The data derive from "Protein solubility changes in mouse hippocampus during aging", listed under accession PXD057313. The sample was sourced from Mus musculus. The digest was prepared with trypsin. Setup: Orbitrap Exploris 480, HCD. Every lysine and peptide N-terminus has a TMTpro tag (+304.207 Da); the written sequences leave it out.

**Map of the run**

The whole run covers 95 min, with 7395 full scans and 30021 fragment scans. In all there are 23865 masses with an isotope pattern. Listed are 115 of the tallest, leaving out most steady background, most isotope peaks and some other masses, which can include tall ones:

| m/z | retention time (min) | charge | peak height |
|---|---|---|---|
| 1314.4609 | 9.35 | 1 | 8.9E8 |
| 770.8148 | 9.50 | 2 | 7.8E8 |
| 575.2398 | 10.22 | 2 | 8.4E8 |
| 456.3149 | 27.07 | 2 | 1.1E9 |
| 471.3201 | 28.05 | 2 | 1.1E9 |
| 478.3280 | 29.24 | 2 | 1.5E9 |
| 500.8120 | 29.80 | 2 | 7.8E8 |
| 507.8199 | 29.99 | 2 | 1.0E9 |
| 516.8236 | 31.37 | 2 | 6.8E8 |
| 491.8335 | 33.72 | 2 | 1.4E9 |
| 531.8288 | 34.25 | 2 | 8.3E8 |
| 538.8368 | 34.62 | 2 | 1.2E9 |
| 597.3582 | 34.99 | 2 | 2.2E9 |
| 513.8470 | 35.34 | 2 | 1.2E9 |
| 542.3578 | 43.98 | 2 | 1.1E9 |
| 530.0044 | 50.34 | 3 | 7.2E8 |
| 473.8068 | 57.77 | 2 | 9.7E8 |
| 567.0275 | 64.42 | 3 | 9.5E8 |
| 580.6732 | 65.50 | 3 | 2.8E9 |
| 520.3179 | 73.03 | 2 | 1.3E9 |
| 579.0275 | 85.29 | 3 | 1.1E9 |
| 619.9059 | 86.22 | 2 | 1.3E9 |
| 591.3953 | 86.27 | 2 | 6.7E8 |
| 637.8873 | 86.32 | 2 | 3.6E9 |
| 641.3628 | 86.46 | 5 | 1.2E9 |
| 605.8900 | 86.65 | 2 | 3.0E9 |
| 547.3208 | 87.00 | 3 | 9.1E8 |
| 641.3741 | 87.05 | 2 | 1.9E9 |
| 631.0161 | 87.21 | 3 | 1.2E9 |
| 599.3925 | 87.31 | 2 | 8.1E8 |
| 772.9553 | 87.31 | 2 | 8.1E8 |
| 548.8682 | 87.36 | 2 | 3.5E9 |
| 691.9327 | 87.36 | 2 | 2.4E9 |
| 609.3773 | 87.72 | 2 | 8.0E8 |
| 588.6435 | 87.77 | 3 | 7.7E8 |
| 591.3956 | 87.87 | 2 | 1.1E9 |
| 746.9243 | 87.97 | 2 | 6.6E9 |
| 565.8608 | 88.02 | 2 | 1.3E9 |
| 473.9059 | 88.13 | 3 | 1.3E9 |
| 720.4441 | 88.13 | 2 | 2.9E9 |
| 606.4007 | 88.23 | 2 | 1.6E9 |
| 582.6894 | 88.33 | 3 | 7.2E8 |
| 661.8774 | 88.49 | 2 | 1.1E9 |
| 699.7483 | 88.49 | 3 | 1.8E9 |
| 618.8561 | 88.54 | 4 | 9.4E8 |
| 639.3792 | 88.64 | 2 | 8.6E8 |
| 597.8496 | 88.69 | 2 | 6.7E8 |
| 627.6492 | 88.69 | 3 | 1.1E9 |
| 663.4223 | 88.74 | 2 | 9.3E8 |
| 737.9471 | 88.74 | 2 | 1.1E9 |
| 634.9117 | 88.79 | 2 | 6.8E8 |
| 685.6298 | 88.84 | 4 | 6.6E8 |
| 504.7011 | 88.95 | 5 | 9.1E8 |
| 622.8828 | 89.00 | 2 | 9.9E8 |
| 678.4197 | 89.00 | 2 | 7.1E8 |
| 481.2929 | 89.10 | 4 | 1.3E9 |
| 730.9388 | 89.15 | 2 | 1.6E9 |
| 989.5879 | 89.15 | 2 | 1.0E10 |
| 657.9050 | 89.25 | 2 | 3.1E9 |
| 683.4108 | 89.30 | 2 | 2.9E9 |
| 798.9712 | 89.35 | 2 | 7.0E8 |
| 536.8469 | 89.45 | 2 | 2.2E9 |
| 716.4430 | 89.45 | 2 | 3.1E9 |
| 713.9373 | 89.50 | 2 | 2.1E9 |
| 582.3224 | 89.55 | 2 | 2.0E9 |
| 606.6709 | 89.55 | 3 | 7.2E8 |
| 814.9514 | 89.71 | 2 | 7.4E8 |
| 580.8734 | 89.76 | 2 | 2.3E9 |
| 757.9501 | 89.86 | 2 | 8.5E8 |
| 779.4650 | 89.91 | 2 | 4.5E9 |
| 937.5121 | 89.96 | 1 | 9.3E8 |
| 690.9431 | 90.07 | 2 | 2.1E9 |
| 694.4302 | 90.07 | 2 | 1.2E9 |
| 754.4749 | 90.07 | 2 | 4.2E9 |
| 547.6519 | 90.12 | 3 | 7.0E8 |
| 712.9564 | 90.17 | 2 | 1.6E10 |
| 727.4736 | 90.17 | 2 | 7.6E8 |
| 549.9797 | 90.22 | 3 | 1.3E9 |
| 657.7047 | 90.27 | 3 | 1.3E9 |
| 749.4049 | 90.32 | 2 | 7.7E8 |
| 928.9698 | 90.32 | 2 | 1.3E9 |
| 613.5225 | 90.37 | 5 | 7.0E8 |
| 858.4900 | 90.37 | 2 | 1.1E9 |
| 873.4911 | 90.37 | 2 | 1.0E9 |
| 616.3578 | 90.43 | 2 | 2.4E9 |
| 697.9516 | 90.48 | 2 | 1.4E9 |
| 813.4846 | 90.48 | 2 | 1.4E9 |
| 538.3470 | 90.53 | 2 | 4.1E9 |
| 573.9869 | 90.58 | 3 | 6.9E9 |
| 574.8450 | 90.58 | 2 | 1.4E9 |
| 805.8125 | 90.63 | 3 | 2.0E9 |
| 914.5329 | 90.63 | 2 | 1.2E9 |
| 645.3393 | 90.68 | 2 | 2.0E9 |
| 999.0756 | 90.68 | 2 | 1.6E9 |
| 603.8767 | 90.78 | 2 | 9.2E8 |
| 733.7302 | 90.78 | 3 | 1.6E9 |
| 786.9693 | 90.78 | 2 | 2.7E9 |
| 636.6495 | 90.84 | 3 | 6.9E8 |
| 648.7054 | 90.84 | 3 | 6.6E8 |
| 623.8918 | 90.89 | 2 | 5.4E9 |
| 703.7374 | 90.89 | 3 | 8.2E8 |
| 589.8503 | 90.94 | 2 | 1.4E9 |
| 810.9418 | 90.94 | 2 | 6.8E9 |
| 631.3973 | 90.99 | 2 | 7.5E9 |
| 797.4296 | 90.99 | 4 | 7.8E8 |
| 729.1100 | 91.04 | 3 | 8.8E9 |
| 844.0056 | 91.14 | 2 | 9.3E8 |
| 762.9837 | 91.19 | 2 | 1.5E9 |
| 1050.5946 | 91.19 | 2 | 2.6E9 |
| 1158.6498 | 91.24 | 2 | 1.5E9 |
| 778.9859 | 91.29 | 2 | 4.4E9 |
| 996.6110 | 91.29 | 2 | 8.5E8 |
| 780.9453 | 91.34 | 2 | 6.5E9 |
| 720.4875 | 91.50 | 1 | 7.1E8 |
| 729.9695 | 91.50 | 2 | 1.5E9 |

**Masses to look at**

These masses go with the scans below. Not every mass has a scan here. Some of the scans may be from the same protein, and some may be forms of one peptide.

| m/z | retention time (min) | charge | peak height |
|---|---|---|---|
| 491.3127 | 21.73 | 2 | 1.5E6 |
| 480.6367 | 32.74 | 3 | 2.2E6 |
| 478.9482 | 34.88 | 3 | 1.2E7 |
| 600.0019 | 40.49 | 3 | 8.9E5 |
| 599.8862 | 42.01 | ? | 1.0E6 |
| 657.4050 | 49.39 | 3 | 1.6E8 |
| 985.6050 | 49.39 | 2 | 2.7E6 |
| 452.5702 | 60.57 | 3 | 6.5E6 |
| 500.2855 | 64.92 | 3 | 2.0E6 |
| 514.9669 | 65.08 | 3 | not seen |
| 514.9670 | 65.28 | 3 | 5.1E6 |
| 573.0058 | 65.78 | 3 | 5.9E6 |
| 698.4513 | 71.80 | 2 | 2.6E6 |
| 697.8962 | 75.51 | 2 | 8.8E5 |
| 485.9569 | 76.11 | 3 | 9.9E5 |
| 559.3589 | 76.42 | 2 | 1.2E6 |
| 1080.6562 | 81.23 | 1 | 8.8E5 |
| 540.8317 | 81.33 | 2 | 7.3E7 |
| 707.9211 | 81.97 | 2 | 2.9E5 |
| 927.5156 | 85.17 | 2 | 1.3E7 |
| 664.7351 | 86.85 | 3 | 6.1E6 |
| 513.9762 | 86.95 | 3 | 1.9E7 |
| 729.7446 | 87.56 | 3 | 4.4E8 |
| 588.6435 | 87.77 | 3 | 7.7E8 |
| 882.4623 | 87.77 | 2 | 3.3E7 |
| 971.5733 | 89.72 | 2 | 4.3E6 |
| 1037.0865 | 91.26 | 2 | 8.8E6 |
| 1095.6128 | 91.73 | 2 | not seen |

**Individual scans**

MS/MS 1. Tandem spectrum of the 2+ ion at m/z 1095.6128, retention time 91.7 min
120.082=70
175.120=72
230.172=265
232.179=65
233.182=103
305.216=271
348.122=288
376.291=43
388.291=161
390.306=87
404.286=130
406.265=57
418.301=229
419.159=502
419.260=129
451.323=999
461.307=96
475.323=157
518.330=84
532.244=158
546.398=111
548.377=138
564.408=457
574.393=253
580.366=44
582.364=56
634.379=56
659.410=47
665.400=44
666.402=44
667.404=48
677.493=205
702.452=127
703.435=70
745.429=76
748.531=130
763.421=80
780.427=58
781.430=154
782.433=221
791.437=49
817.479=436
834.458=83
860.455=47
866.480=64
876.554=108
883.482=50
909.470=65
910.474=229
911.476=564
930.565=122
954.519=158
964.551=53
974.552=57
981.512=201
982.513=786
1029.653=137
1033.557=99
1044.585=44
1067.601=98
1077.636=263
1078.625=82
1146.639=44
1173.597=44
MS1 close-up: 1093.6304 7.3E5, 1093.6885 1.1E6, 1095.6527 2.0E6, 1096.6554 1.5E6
Peptide candidates: {"TVEEAAQLALDYMK": "99%"}
Annotated peaks: y1 451.323; tag ion 305.216; b7 1033.557; b5 834.458; b4 763.421; y3 745.429; b1 406.265; y2 582.364; b3 634.379; y4 860.455; y6 1044.585; b8 1146.639

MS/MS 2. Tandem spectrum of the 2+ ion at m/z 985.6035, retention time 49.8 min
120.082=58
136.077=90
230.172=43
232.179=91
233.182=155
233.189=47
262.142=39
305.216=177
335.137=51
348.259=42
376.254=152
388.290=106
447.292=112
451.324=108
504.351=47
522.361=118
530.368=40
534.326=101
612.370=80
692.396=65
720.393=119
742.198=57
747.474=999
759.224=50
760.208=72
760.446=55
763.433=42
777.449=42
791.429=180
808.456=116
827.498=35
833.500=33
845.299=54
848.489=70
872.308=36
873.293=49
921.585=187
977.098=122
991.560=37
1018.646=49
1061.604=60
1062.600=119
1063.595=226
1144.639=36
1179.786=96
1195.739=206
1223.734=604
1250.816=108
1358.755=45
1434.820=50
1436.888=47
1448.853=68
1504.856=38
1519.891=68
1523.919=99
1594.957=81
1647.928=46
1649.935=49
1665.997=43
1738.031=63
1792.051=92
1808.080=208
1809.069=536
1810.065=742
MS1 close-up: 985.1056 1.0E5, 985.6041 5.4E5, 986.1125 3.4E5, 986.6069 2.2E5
Peptide candidates: {"AASGEAKPQAK": "99%"}
Annotated peaks: y4 747.474; b7 1223.734; a7 1195.739; b6 791.429; tag ion 305.216; b1 376.254; p-NH3^2 977.098; b5 720.393; y2 522.361; b2 447.292; y1 451.324; y6 1250.816; b3 534.326; y9 1523.919; y5 1179.786; y10 1594.957; b7^2 612.370; b9 1448.853; b10 1519.891; a5 692.396; b10^2 760.446; y2-H2O 504.351; y8 1436.888; a1 348.259; a6 763.433; KP internal 530.368

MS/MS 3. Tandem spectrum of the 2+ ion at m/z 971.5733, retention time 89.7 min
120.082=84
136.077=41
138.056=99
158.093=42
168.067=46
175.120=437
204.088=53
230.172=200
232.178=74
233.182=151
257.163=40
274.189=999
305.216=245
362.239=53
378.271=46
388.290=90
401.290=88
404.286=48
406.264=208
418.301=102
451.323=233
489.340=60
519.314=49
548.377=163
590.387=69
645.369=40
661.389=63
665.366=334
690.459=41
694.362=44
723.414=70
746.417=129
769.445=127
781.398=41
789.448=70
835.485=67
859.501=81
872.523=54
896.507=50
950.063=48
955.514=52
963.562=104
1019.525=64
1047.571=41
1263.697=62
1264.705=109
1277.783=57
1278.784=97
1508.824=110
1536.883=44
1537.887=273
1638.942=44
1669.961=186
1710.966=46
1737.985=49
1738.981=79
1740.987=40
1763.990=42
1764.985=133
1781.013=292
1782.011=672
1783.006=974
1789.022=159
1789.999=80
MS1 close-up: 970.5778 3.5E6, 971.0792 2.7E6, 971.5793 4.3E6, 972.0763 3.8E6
Peptide candidates: {"TPNKIDLYDVR": "90%"}
Annotated peaks: y2 274.189; y1 175.120; y5 665.366; tag ion 305.216; b1 406.264; b6 1277.783; PNKID internal 872.523; a1 378.271; y10 1536.883; y1-NH3 158.093; imm. Y 136.077; y2-NH3 257.163

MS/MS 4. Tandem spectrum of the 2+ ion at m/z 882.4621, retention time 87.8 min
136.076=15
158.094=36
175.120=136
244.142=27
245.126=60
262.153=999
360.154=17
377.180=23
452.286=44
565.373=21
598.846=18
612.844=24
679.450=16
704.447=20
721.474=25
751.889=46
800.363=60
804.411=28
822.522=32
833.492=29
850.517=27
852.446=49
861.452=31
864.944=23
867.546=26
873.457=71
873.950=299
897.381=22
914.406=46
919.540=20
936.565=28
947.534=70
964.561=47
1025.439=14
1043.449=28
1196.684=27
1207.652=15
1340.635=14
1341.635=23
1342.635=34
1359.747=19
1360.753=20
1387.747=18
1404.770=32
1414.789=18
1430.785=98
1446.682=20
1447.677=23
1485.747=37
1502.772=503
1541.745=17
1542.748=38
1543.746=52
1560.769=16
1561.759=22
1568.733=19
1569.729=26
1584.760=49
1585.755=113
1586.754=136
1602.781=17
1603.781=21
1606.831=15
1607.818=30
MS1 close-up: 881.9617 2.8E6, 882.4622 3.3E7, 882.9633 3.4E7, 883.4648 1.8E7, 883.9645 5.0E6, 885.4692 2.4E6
Peptide candidates: {"FLRENPYYDSR": "99%"}
Annotated peaks: y2 262.153; b9 1502.772; p-NH3^2 873.950; y1 175.120; p-H2O^2 873.457; b5-NH3 947.534; y6 800.363; y2-NH3 245.126; b5 964.561; y7 914.406; b9^2 751.889; b1 452.286; b9-NH3 1485.747; y1-NH3 158.094; a4 822.522; b4-NH3 833.492; a5 936.565; y8 1043.449; y2-H2O 244.142; b4 850.517; b3 721.474; b7^2 612.844; y3 377.180; y7-NH3 897.381; b2 565.373; a8 isotope 1360.753; b3-NH3 704.447; a8 1359.747; b8 1387.747; y3-NH3 360.154; imm. Y 136.076; b7-NH3 1207.652; y8-H2O 1025.439

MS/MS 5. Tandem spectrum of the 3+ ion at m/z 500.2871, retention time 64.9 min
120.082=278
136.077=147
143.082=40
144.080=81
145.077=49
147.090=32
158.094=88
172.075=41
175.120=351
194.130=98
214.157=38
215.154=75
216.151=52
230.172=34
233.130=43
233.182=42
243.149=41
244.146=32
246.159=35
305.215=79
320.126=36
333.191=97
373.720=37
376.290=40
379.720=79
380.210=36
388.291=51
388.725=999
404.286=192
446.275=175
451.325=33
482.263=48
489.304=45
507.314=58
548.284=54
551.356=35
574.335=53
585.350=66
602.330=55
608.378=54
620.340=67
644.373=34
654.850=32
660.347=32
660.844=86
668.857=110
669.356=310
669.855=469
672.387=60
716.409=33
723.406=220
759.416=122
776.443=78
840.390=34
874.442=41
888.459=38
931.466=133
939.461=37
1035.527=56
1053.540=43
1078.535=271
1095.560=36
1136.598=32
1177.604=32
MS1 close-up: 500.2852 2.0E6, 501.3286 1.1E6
Peptide candidates: {"VFGDSSRLSAR": "99%"}
Annotated peaks: y7^2 388.725; y1 175.120; imm. F 120.082; y10-NH3 1078.535; b4 723.406; b1 404.286; y4 446.275; y9-NH3 931.466; y7-NH3 759.416; y3 333.191; y1-NH3 158.094; y7-H2O^2 379.720; tag ion 305.215; y7 776.443; y5-NH3 585.350; y6-NH3 672.387; y10^2 548.284; b3 608.378; y8-NH3 874.442; a1 376.290; FGD internal 320.126; y10 1095.560; y7-NH3^2 380.210; b2 551.356; y2 246.159

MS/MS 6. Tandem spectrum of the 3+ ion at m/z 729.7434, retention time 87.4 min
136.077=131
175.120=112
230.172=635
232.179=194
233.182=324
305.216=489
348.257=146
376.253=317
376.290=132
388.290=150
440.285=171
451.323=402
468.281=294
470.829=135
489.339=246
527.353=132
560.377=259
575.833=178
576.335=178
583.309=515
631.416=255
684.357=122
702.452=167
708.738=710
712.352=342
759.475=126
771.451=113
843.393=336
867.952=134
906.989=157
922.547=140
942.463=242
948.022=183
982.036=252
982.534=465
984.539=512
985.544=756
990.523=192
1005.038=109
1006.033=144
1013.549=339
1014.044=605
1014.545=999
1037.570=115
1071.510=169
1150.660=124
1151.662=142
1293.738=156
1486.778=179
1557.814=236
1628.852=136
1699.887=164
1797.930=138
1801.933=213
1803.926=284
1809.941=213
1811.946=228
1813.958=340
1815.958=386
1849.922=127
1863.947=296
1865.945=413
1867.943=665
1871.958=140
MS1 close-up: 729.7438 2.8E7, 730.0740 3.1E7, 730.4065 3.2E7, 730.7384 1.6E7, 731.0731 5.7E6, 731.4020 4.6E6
Peptide candidates: {"ALAAAGYDVEKNNSR": "90%"}
Annotated peaks: tag ion 305.216; b1 376.253; b3 560.377; b4 631.416; b2 489.339; y7^2 isotope 576.335; y7^2 575.833; b5 702.452; a1 348.257; y7 isotope 1151.662; b7 922.547; imm. Y 136.077; b6 759.475; y7 1150.660; b8 1037.570; y1 175.120

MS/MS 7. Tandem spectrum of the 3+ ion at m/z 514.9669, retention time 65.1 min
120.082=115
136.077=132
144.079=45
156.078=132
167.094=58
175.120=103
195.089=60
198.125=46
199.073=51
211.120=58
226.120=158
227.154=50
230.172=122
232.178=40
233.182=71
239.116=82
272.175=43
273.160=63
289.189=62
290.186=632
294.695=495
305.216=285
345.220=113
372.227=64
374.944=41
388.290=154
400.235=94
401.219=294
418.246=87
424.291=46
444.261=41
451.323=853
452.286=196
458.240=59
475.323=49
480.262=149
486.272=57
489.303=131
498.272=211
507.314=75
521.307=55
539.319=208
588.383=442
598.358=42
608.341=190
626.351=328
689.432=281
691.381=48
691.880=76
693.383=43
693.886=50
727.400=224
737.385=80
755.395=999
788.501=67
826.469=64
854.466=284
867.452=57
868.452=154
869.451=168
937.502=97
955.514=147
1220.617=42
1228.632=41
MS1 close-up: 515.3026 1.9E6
Peptide candidates: {"FSSEVTHK": "99%"}
Annotated peaks: b4 755.395; y1 451.323; y2^2 294.695; y2 588.383; b3 626.351; tag ion 305.216; b5 854.466; y3 689.432; a4 727.400; b2 539.319; b1 452.286; b3-H2O 608.341; b6 955.514; imm. F 120.082; y3^2 345.220; b6-H2O 937.502; TH internal 239.116; b4-H2O 737.385; y4 788.501; a5 826.469; TH-CO internal 211.120; b2-H2O 521.307; a1 424.291; a3 598.358

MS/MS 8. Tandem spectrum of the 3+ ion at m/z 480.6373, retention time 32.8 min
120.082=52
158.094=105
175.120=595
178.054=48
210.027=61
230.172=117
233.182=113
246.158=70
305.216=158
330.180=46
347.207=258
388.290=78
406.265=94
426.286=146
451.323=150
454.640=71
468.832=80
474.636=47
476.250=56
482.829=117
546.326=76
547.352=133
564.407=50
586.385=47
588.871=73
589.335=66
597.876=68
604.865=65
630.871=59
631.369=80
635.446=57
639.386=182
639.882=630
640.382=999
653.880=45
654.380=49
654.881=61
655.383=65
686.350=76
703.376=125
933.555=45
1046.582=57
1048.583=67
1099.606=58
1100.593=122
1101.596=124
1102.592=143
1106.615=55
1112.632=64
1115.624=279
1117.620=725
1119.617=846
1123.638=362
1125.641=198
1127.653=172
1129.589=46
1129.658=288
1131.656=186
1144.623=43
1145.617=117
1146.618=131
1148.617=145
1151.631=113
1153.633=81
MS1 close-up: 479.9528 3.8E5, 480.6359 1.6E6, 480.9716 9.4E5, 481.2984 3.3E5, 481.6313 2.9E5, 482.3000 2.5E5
Peptide candidates: {"KNIETAR": "99%"}
Annotated peaks: y1 175.120; y3 347.207; tag ion 305.216; b2^2 426.286; b4^2 547.352; y6 703.376; b3^2 482.829; y1-NH3 158.094; y6-NH3 686.350; b5-H2O^2 588.871; y2 246.158; b5^2 597.876; y5 589.335; y4 476.250; p-H2O^3 474.636; y3-NH3 330.180

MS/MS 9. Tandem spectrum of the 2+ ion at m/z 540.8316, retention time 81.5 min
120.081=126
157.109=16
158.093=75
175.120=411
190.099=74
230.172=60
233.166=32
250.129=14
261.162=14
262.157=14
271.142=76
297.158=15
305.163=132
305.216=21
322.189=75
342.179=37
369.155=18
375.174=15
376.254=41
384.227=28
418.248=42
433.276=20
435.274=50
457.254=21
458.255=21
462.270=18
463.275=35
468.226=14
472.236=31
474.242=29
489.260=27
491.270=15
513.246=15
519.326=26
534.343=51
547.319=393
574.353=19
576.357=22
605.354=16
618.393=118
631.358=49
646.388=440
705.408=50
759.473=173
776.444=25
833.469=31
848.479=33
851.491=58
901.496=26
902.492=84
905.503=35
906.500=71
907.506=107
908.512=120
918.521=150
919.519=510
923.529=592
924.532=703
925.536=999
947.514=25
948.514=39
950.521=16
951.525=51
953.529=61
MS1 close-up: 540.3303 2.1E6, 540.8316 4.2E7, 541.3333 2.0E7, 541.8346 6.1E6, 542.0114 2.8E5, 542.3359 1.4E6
Peptide candidates: {"AGNVIFR": "99%"}
Annotated peaks: b4 646.388; y1 175.120; b3 547.319; b5 759.473; y2-NH3 305.163; imm. F 120.081; a4 618.393; GNV internal 271.142; y2 322.189; y1-NH3 158.093; y4 534.343; y6 705.408; y3 435.274; y5-NH3 631.358; y3-NH3 418.248; b1 376.254; GNVI internal 384.227; a3 519.326; tag ion 305.216; b2 433.276; y1-H2O 157.109

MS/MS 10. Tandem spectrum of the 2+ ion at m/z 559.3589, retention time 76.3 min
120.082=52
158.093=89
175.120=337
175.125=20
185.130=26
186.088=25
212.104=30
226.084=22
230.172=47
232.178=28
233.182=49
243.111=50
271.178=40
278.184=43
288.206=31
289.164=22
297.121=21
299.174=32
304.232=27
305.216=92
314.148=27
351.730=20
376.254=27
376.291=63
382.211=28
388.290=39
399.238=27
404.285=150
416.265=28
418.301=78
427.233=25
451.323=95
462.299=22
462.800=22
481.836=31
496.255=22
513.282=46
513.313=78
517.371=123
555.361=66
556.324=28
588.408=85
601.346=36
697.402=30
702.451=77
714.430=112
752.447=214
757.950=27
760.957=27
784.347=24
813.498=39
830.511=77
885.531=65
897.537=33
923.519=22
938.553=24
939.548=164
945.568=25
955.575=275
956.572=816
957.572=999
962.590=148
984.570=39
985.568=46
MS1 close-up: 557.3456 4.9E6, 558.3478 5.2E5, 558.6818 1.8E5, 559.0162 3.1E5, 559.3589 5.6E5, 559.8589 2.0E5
Peptide candidates: {"VLANQLR": "99%"}
Annotated peaks: y1 175.120; b1 404.285; b2 517.371; y6 714.430; tag ion 305.216; y1-NH3 158.093; b3 588.408; b5 830.511; b4 702.451; a1 376.291; y4-NH3 513.282; y2-NH3 271.178; y5 601.346; LAN internal 299.174; y2 288.206; y6-NH3 697.402; y3 416.265; y3-NH3 399.238; ANQ internal 314.148; LANQ internal 427.233

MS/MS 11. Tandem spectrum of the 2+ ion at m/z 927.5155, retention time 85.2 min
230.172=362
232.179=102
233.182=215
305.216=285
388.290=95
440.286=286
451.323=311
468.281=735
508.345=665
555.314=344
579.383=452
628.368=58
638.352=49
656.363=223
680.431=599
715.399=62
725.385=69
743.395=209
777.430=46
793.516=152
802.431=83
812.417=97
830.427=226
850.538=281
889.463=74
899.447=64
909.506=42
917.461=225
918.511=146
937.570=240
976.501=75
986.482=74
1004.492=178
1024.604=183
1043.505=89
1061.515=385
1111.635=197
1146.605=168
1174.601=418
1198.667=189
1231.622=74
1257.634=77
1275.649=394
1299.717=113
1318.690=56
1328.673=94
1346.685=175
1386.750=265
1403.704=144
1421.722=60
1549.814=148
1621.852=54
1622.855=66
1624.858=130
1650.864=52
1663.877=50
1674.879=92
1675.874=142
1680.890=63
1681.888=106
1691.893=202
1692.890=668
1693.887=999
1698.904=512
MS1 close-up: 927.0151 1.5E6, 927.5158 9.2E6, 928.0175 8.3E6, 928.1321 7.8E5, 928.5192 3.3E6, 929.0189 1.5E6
Peptide candidates: {"YSTSSSSGLTAGK": "99%"}
Annotated peaks: b1 468.281; y2 508.345; y4 680.431; y3 579.383; b9 1174.601; b10 1275.649; b8 1061.515; b2 555.314; y1 451.323; a1 440.286; tag ion 305.216; y6 850.538; y12 1386.750; y7 937.570; b5 830.427; b6 917.461; b3 656.363; b4 743.395; y9 1111.635; y10 1198.667; y8 1024.604; b7 1004.492; b11 1346.685; a9 1146.605; y5 793.516; p-H2O^2 918.511; b12 1403.704; y11 1299.717; b5-H2O 812.417; b11-H2O 1328.673; b8-H2O 1043.505; a5 802.431; b10-H2O 1257.634; a7 976.501; b7-H2O 986.482; a6 889.463; b4-H2O 725.385; b6-H2O 899.447; a4 715.399; a3 628.368; a11 1318.690; b3-H2O 638.352

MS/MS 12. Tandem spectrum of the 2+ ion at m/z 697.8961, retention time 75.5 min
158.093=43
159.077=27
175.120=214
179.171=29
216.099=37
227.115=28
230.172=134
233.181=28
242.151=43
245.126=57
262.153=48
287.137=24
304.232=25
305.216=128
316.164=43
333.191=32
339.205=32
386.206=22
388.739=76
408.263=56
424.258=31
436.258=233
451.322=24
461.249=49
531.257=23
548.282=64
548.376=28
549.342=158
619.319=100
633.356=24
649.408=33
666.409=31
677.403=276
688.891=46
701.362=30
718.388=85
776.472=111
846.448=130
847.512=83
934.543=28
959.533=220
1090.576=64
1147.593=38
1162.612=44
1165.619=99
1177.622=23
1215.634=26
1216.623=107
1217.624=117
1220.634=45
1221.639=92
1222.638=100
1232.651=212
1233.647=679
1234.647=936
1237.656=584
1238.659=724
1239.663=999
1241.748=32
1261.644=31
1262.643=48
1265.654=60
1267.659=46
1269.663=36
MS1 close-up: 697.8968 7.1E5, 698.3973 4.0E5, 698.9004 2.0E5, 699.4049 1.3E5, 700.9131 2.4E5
Peptide candidates: {"MLQVASQASR": "99%"}
Annotated peaks: b3 677.403; b1 436.258; y9 959.533; y1 175.120; b2 549.342; y8 846.448; tag ion 305.216; b4 776.472; y6 619.319; y7 718.388; b5 847.512; y5 548.282; y2-NH3 245.126; a1 408.263; y4 461.249; y2 262.153; p-H2O^2 688.891; y3-NH3 316.164; y1-NH3 158.093; a3 649.408; y3 333.191; y7-NH3 701.362; b6 934.543; ASQ internal 287.137; y5-NH3 531.257; QVAS internal 386.206

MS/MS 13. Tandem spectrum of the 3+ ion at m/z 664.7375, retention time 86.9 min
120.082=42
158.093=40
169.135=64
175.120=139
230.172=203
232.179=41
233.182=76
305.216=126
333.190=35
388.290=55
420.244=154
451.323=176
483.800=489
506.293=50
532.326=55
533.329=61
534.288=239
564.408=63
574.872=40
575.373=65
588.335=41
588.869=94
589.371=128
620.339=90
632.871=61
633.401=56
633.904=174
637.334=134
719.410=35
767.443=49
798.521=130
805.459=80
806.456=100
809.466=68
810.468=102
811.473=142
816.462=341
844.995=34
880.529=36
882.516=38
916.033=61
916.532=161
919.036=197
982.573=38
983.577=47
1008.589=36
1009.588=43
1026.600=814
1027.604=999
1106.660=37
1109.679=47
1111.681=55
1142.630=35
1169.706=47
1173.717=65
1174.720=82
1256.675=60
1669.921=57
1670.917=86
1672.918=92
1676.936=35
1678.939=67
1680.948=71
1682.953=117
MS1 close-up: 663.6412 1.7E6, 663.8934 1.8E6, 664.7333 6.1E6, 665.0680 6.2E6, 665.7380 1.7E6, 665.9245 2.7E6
Peptide candidates: {"KNDPLPVSTVGTR": "99%"}
Annotated peaks: y10 isotope 1027.604; y10 1026.600; b3^2 483.800; y8 816.462; y1 175.120; b5^2 isotope 589.371; tag ion 305.216; b5^2 588.869; y6 620.339; b4^2 532.326; y10-H2O isotope 1009.588; y1-NH3 158.093; y10-H2O 1008.589; y3 333.190; y7 719.410

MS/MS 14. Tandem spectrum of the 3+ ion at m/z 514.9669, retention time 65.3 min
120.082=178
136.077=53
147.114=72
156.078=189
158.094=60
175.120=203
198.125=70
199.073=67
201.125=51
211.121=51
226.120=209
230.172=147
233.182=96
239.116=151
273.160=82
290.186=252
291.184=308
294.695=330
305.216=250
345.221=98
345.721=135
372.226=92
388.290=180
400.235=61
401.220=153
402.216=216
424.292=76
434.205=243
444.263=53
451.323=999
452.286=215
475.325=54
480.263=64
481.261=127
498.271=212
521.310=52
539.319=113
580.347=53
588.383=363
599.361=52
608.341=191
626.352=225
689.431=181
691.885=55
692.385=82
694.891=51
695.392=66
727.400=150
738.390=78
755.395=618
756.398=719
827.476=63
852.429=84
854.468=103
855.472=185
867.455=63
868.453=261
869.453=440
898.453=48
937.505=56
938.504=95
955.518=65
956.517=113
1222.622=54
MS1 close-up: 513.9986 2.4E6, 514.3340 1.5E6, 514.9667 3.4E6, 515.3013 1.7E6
Same precursor as scan 7 and at about the same time. Shared peaks include scan 7's b4, b5, b6, y1, y2, y2^2, y3 and y3^2.
Peptide candidates: {"FSSEVTHK": "99%"}
Annotated peaks: y1 451.323; b4 755.395; y2 588.383; y2^2 294.695; tag ion 305.216; b3 626.352; b1 452.286; b3-H2O 608.341; y3 689.431; imm. F 120.082; a4 727.400; b2 539.319; b5 854.468; y3^2 345.221; a1 424.292; b6 955.518; b6-H2O 937.505; b2-H2O 521.310

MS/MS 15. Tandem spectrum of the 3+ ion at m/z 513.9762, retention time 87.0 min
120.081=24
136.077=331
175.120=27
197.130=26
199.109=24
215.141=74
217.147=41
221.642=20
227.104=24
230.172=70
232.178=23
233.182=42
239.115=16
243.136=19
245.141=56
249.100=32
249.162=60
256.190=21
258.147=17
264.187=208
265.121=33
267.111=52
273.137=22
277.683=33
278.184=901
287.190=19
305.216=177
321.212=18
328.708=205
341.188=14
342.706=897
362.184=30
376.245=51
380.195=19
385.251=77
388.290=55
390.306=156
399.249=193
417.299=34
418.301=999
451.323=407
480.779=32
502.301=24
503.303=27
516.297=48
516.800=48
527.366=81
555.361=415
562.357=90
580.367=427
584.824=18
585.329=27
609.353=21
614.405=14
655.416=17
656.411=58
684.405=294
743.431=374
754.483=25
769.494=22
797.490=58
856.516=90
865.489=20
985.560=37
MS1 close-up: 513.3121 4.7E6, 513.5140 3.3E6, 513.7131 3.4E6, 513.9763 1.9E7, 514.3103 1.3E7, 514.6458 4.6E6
Peptide candidates: {"LHELYEK": "99%"}
Annotated peaks: b1 418.301; b2^2 278.184; b3^2 342.706; y2 580.367; b2 555.361; y1 451.323; y3 743.431; imm. Y 136.077; b3 684.405; b4^2 399.249; tag ion 305.216; a1 390.306; y4 856.516; y2-H2O 562.357; a2 527.366; EL-CO internal 215.141; a3 656.411; b4 797.490; HE internal 267.111; y5 985.560; b5^2 480.779; HE-H2O internal 249.100; HEL-H2O internal 362.184; a4 769.494; EL internal 243.136; HEL internal 380.195; HE-CO internal 239.115

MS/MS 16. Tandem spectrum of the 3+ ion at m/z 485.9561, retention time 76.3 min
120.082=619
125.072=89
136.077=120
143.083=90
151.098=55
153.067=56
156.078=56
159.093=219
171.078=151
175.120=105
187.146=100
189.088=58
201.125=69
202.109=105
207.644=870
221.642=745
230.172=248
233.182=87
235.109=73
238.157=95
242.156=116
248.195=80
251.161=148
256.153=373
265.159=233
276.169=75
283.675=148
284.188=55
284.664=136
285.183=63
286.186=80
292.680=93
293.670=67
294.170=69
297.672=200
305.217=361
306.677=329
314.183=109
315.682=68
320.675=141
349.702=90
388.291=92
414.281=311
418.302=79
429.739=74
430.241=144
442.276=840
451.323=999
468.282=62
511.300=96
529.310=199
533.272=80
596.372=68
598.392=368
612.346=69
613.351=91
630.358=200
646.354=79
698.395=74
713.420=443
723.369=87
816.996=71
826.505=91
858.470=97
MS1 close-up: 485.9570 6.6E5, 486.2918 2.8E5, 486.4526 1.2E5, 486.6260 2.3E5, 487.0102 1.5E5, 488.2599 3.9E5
Peptide candidates: {"HSTLDFK": "99%"}
Annotated peaks: y1 451.323; b1 442.276; b1^2 221.642; imm. F 120.082; y3 713.420; b2-H2O^2 256.153; y2 598.392; tag ion 305.217; b3-H2O^2 306.677; a1 414.281; b2^2 265.159; b3 630.358; b2 529.310; ST-H2O internal 171.078; b5 858.470; b2-H2O 511.300; y4 826.505; b5^2 429.739; b3-H2O 612.346; b3^2 315.682; ST internal 189.088

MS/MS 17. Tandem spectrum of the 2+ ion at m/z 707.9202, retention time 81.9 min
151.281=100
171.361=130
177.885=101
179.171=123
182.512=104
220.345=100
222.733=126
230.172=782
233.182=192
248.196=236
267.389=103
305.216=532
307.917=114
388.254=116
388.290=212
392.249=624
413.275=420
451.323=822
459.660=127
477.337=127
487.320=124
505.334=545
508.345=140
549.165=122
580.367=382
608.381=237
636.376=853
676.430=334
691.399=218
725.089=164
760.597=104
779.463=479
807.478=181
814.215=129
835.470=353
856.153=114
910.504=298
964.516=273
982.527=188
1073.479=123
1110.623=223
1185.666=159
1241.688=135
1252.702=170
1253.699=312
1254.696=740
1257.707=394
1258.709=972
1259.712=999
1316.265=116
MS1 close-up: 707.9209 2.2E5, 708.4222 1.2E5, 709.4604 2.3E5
Peptide candidates: {"SLMAQEK": "95%"}
Annotated peaks: b3 636.376; y1 451.323; b1 392.249; b2 505.334; tag ion 305.216; y4 779.463; y2 580.367; b5 835.470; y5 910.504; b6 964.516; a3 608.381; y3-NH3 691.399; a5 807.478; a2 477.337; b2-H2O 487.320

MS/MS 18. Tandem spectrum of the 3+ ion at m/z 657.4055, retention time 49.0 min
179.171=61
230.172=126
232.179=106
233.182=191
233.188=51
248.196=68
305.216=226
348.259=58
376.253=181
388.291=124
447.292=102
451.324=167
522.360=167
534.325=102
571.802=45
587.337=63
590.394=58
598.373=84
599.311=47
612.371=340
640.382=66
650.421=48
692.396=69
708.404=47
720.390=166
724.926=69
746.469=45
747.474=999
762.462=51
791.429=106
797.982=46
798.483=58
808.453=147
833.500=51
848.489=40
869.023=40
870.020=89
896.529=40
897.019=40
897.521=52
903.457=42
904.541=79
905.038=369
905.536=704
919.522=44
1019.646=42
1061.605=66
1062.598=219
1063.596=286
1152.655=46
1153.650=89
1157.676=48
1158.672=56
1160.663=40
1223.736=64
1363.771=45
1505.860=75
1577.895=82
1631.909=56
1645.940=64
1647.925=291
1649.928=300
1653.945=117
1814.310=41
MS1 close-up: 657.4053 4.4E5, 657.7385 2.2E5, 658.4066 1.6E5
The same neutral mass as scan 2, at another charge. Shared peaks include scan 2's b3, b5, b6, b7, b7^2, y1, y2 and y4.
Peptide candidates: {"AASGEAKPQAK": "99%"}
Annotated peaks: y4 747.474; b7^2 612.371; tag ion 305.216; b1 376.253; y2 522.360; y1 451.324; b5 720.390; b6 791.429; b2 447.292; b3 534.325; a5 692.396; b9^2 724.926; b7 1223.736; y5^2 590.394; a1 348.259; y10^2 isotope 798.483; y9^2 762.462; y3 650.421; y10^2 797.982

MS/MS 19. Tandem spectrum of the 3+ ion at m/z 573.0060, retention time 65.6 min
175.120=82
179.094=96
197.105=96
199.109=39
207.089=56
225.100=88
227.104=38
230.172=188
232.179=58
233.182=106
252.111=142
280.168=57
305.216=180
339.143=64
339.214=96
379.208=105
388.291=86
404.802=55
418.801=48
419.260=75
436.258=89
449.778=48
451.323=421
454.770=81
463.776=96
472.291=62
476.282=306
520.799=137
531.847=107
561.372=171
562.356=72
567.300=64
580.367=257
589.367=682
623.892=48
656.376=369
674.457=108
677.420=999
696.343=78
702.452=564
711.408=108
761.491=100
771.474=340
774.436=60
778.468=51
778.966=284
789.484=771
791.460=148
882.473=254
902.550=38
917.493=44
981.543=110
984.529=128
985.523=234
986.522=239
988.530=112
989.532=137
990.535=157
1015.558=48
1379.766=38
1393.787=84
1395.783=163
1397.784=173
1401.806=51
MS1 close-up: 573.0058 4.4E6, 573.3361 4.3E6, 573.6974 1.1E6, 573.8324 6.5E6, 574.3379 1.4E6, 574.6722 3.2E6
Peptide candidates: {"NGLLSHNPEK": "99%"}
Annotated peaks: y3 677.420; b5 789.484; b3 589.367; b4 702.452; y1 451.323; b5-H2O 771.474; b2 476.282; y2 580.367; tag ion 305.216; a3 561.372; y4 791.460; HN internal 252.111; b7^2 520.799; a4 674.457; a5 761.491; SH-CO internal 197.105; y3^2 339.214; b6^2 463.776; SH internal 225.100; b6-H2O^2 454.770; b1 419.260; y2-H2O 562.356; SHN internal 339.143; y4-NH3 774.436; SH-H2O internal 207.089; y6 1015.558; PE-CO internal 199.109; PE internal 227.104
Likely interfering peptide: KVPEPSPVTR, 3+, precursor 573.36. Ions: y1 175.120; y4 472.291; y6 656.376; y8 882.473; y9 981.543

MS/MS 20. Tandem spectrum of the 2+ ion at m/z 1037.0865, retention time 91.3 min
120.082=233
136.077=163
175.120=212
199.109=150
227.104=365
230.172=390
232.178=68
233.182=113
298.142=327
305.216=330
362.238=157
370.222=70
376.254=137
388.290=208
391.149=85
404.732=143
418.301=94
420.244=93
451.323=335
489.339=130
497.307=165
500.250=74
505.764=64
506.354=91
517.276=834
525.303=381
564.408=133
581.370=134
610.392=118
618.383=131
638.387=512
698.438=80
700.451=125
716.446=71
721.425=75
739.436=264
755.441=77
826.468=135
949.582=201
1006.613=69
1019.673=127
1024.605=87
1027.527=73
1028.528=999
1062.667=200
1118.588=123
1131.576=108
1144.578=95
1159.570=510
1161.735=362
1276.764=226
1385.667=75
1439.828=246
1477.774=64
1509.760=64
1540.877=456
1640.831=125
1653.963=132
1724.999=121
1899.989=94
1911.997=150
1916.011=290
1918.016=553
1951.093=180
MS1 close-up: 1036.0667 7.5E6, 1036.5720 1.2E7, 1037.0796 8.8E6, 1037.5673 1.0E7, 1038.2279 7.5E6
Peptide candidates: {"ALEHFTDLYDIK": "90%"}
Annotated peaks: y1 451.323; tag ion 305.216; imm. F 120.082; imm. Y 136.077; b1 376.254; y2 564.408; b3 618.383; b2 489.339; b7 1118.588; b4 755.441; b10 1509.760

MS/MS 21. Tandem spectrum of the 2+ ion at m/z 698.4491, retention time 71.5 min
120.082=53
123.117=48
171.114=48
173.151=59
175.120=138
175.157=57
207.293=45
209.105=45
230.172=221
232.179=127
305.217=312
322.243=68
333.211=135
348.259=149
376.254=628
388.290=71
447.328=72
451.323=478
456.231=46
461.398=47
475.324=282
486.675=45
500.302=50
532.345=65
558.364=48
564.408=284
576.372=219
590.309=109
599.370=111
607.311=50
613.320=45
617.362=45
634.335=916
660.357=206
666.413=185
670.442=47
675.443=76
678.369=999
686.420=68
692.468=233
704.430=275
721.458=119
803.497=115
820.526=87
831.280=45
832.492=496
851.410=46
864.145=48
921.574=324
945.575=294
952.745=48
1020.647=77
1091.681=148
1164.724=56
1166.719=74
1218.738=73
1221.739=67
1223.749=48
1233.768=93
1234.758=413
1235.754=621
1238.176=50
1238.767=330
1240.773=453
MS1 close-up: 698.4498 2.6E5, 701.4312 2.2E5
Peptide candidates: {"AVTQQIK": "99%"}
Annotated peaks: b1 376.254; b5 832.492; y1 451.323; y5 921.574; tag ion 305.217; b6 945.575; y2 564.408; b2 475.324; b4 704.430; y3 692.468; b3 576.372; a1 348.259; y4-NH3 803.497; y4 820.526; y6 1020.647; y3-NH3 675.443; a2 447.328; b4-H2O 686.420; b3-H2O 558.364

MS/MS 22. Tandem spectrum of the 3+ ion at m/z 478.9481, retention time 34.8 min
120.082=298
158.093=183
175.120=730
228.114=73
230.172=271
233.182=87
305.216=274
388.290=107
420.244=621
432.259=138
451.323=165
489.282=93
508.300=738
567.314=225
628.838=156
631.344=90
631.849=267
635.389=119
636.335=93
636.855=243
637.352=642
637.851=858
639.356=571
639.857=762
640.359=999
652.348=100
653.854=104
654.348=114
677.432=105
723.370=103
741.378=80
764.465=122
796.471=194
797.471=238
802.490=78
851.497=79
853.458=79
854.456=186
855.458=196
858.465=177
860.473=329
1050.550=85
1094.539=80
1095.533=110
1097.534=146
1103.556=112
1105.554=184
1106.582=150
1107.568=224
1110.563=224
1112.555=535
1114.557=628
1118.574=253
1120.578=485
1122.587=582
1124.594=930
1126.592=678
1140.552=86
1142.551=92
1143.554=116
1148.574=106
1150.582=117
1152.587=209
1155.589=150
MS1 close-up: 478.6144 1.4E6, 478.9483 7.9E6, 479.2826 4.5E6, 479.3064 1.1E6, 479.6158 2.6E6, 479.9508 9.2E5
Peptide candidates: {"DFSSSKR": "95%"}
Annotated peaks: y6^2 508.300; y1 175.120; b1 420.244; imm. F 120.082; tag ion 305.216; b2 567.314; y1-NH3 158.093; y4-NH3 764.465; b3 654.348; y3-NH3 677.432; b4-H2O 723.370; b3-H2O 636.335; b4 741.378; y5-NH3 851.497

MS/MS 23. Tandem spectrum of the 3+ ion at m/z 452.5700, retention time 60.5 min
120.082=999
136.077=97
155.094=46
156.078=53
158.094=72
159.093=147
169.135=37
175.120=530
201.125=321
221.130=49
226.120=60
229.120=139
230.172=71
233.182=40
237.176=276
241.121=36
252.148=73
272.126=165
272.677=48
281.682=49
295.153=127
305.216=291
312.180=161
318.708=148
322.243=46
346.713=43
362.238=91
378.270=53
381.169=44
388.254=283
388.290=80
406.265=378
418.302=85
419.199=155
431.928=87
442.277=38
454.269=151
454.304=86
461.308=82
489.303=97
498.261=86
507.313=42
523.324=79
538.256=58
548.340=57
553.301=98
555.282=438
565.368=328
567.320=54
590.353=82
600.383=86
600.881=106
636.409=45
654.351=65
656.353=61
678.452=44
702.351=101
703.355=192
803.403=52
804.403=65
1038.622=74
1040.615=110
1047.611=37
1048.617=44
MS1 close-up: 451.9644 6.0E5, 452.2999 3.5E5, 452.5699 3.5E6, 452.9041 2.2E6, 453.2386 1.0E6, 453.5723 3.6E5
Peptide candidates: {"TM[Oxidation]TFGWHR": "99%"}
Annotated peaks: imm. F 120.082; y1 175.120; y4 555.282; b1 406.265; tag ion 305.216; y2 312.180; imm. W 159.093; y2-NH3 295.153; y5 702.351; b2 553.301; b2-CH4SO 489.303; y3 498.261; b3-CH4SO 590.353; y1-NH3 158.094; b3 654.351; y4-NH3 538.256; a1 378.270; y6 803.403; GWH internal 381.169; y3-NH3^2 241.121

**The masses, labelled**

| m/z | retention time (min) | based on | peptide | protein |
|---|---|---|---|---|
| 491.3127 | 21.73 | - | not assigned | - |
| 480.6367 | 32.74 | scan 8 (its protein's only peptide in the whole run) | KNIETAR | Arap2 (rests on one peptide) |
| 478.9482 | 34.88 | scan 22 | DFSSSKR | Stxbp1 |
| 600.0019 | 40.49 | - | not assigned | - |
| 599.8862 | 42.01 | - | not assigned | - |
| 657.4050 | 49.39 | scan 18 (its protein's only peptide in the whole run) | AASGEAKPQAK | H1-2 (rests on one peptide) |
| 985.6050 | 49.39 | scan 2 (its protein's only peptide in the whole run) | AASGEAKPQAK | H1-2 (rests on one peptide) |
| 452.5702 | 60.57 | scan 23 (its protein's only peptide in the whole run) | TM[Oxidation]TFGWHR | Slc30a3 (rests on one peptide) |
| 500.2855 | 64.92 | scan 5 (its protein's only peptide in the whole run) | VFGDSSRLSAR | Ina (rests on one peptide) |
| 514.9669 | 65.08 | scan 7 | FSSEVTHK | Ubr2 |
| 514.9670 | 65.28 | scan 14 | FSSEVTHK | Ubr2 |
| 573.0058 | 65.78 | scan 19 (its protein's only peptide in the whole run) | NGLLSHNPEK | Mpp1 (rests on one peptide) |
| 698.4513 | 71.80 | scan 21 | AVTQQIK | Ubr2 |
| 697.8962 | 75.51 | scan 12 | MLQVASQASR | Wbp2 |
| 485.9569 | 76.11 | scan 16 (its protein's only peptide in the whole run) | HSTLDFK | Sms (rests on one peptide) |
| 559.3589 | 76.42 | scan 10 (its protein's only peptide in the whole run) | VLANQLR | gag (rests on one peptide) |
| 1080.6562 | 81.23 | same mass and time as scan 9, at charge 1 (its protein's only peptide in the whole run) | AGNVIFR | Oxct1 (rests on one peptide) |
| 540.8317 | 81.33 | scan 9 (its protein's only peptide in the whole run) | AGNVIFR | Oxct1 (rests on one peptide) |
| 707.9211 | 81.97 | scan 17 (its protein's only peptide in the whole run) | SLMAQEK | Slc1a6 (rests on one peptide) |
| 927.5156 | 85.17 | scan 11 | YSTSSSSGLTAGK | Immt |
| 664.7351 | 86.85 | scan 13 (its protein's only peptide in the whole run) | KNDPLPVSTVGTR | IntS13 (rests on one peptide) |
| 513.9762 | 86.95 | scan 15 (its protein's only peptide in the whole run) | LHELYEK | Pnpla6 (rests on one peptide) |
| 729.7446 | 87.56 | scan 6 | ALAAAGYDVEKNNSR | H1-4 (or a close relative) |
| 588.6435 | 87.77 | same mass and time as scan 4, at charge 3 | FLRENPYYDSR | Cltc |
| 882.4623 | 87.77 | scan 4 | FLRENPYYDSR | Cltc |
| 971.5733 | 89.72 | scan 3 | TPNKIDLYDVR | Cacna2d1 |
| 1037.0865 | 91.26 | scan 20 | ALEHFTDLYDIK | Cltc |
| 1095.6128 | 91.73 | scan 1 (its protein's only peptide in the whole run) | TVEEAAQLALDYMK | Asrgl1 (rests on one peptide) |

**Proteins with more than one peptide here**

- Scans 4 and 20: 2 peptides of Clathrin heavy chain 1 (Cltc, Q68FD5). These scans cover residues 626-637 and 893-903 of its 1675 residues.
- Scans 7, 14 and 21: 2 peptides of E3 ubiquitin-protein ligase UBR2 (Ubr2, Q6WKZ8). These scans cover residues 733-740 and 1249-1255 of its 1755 residues.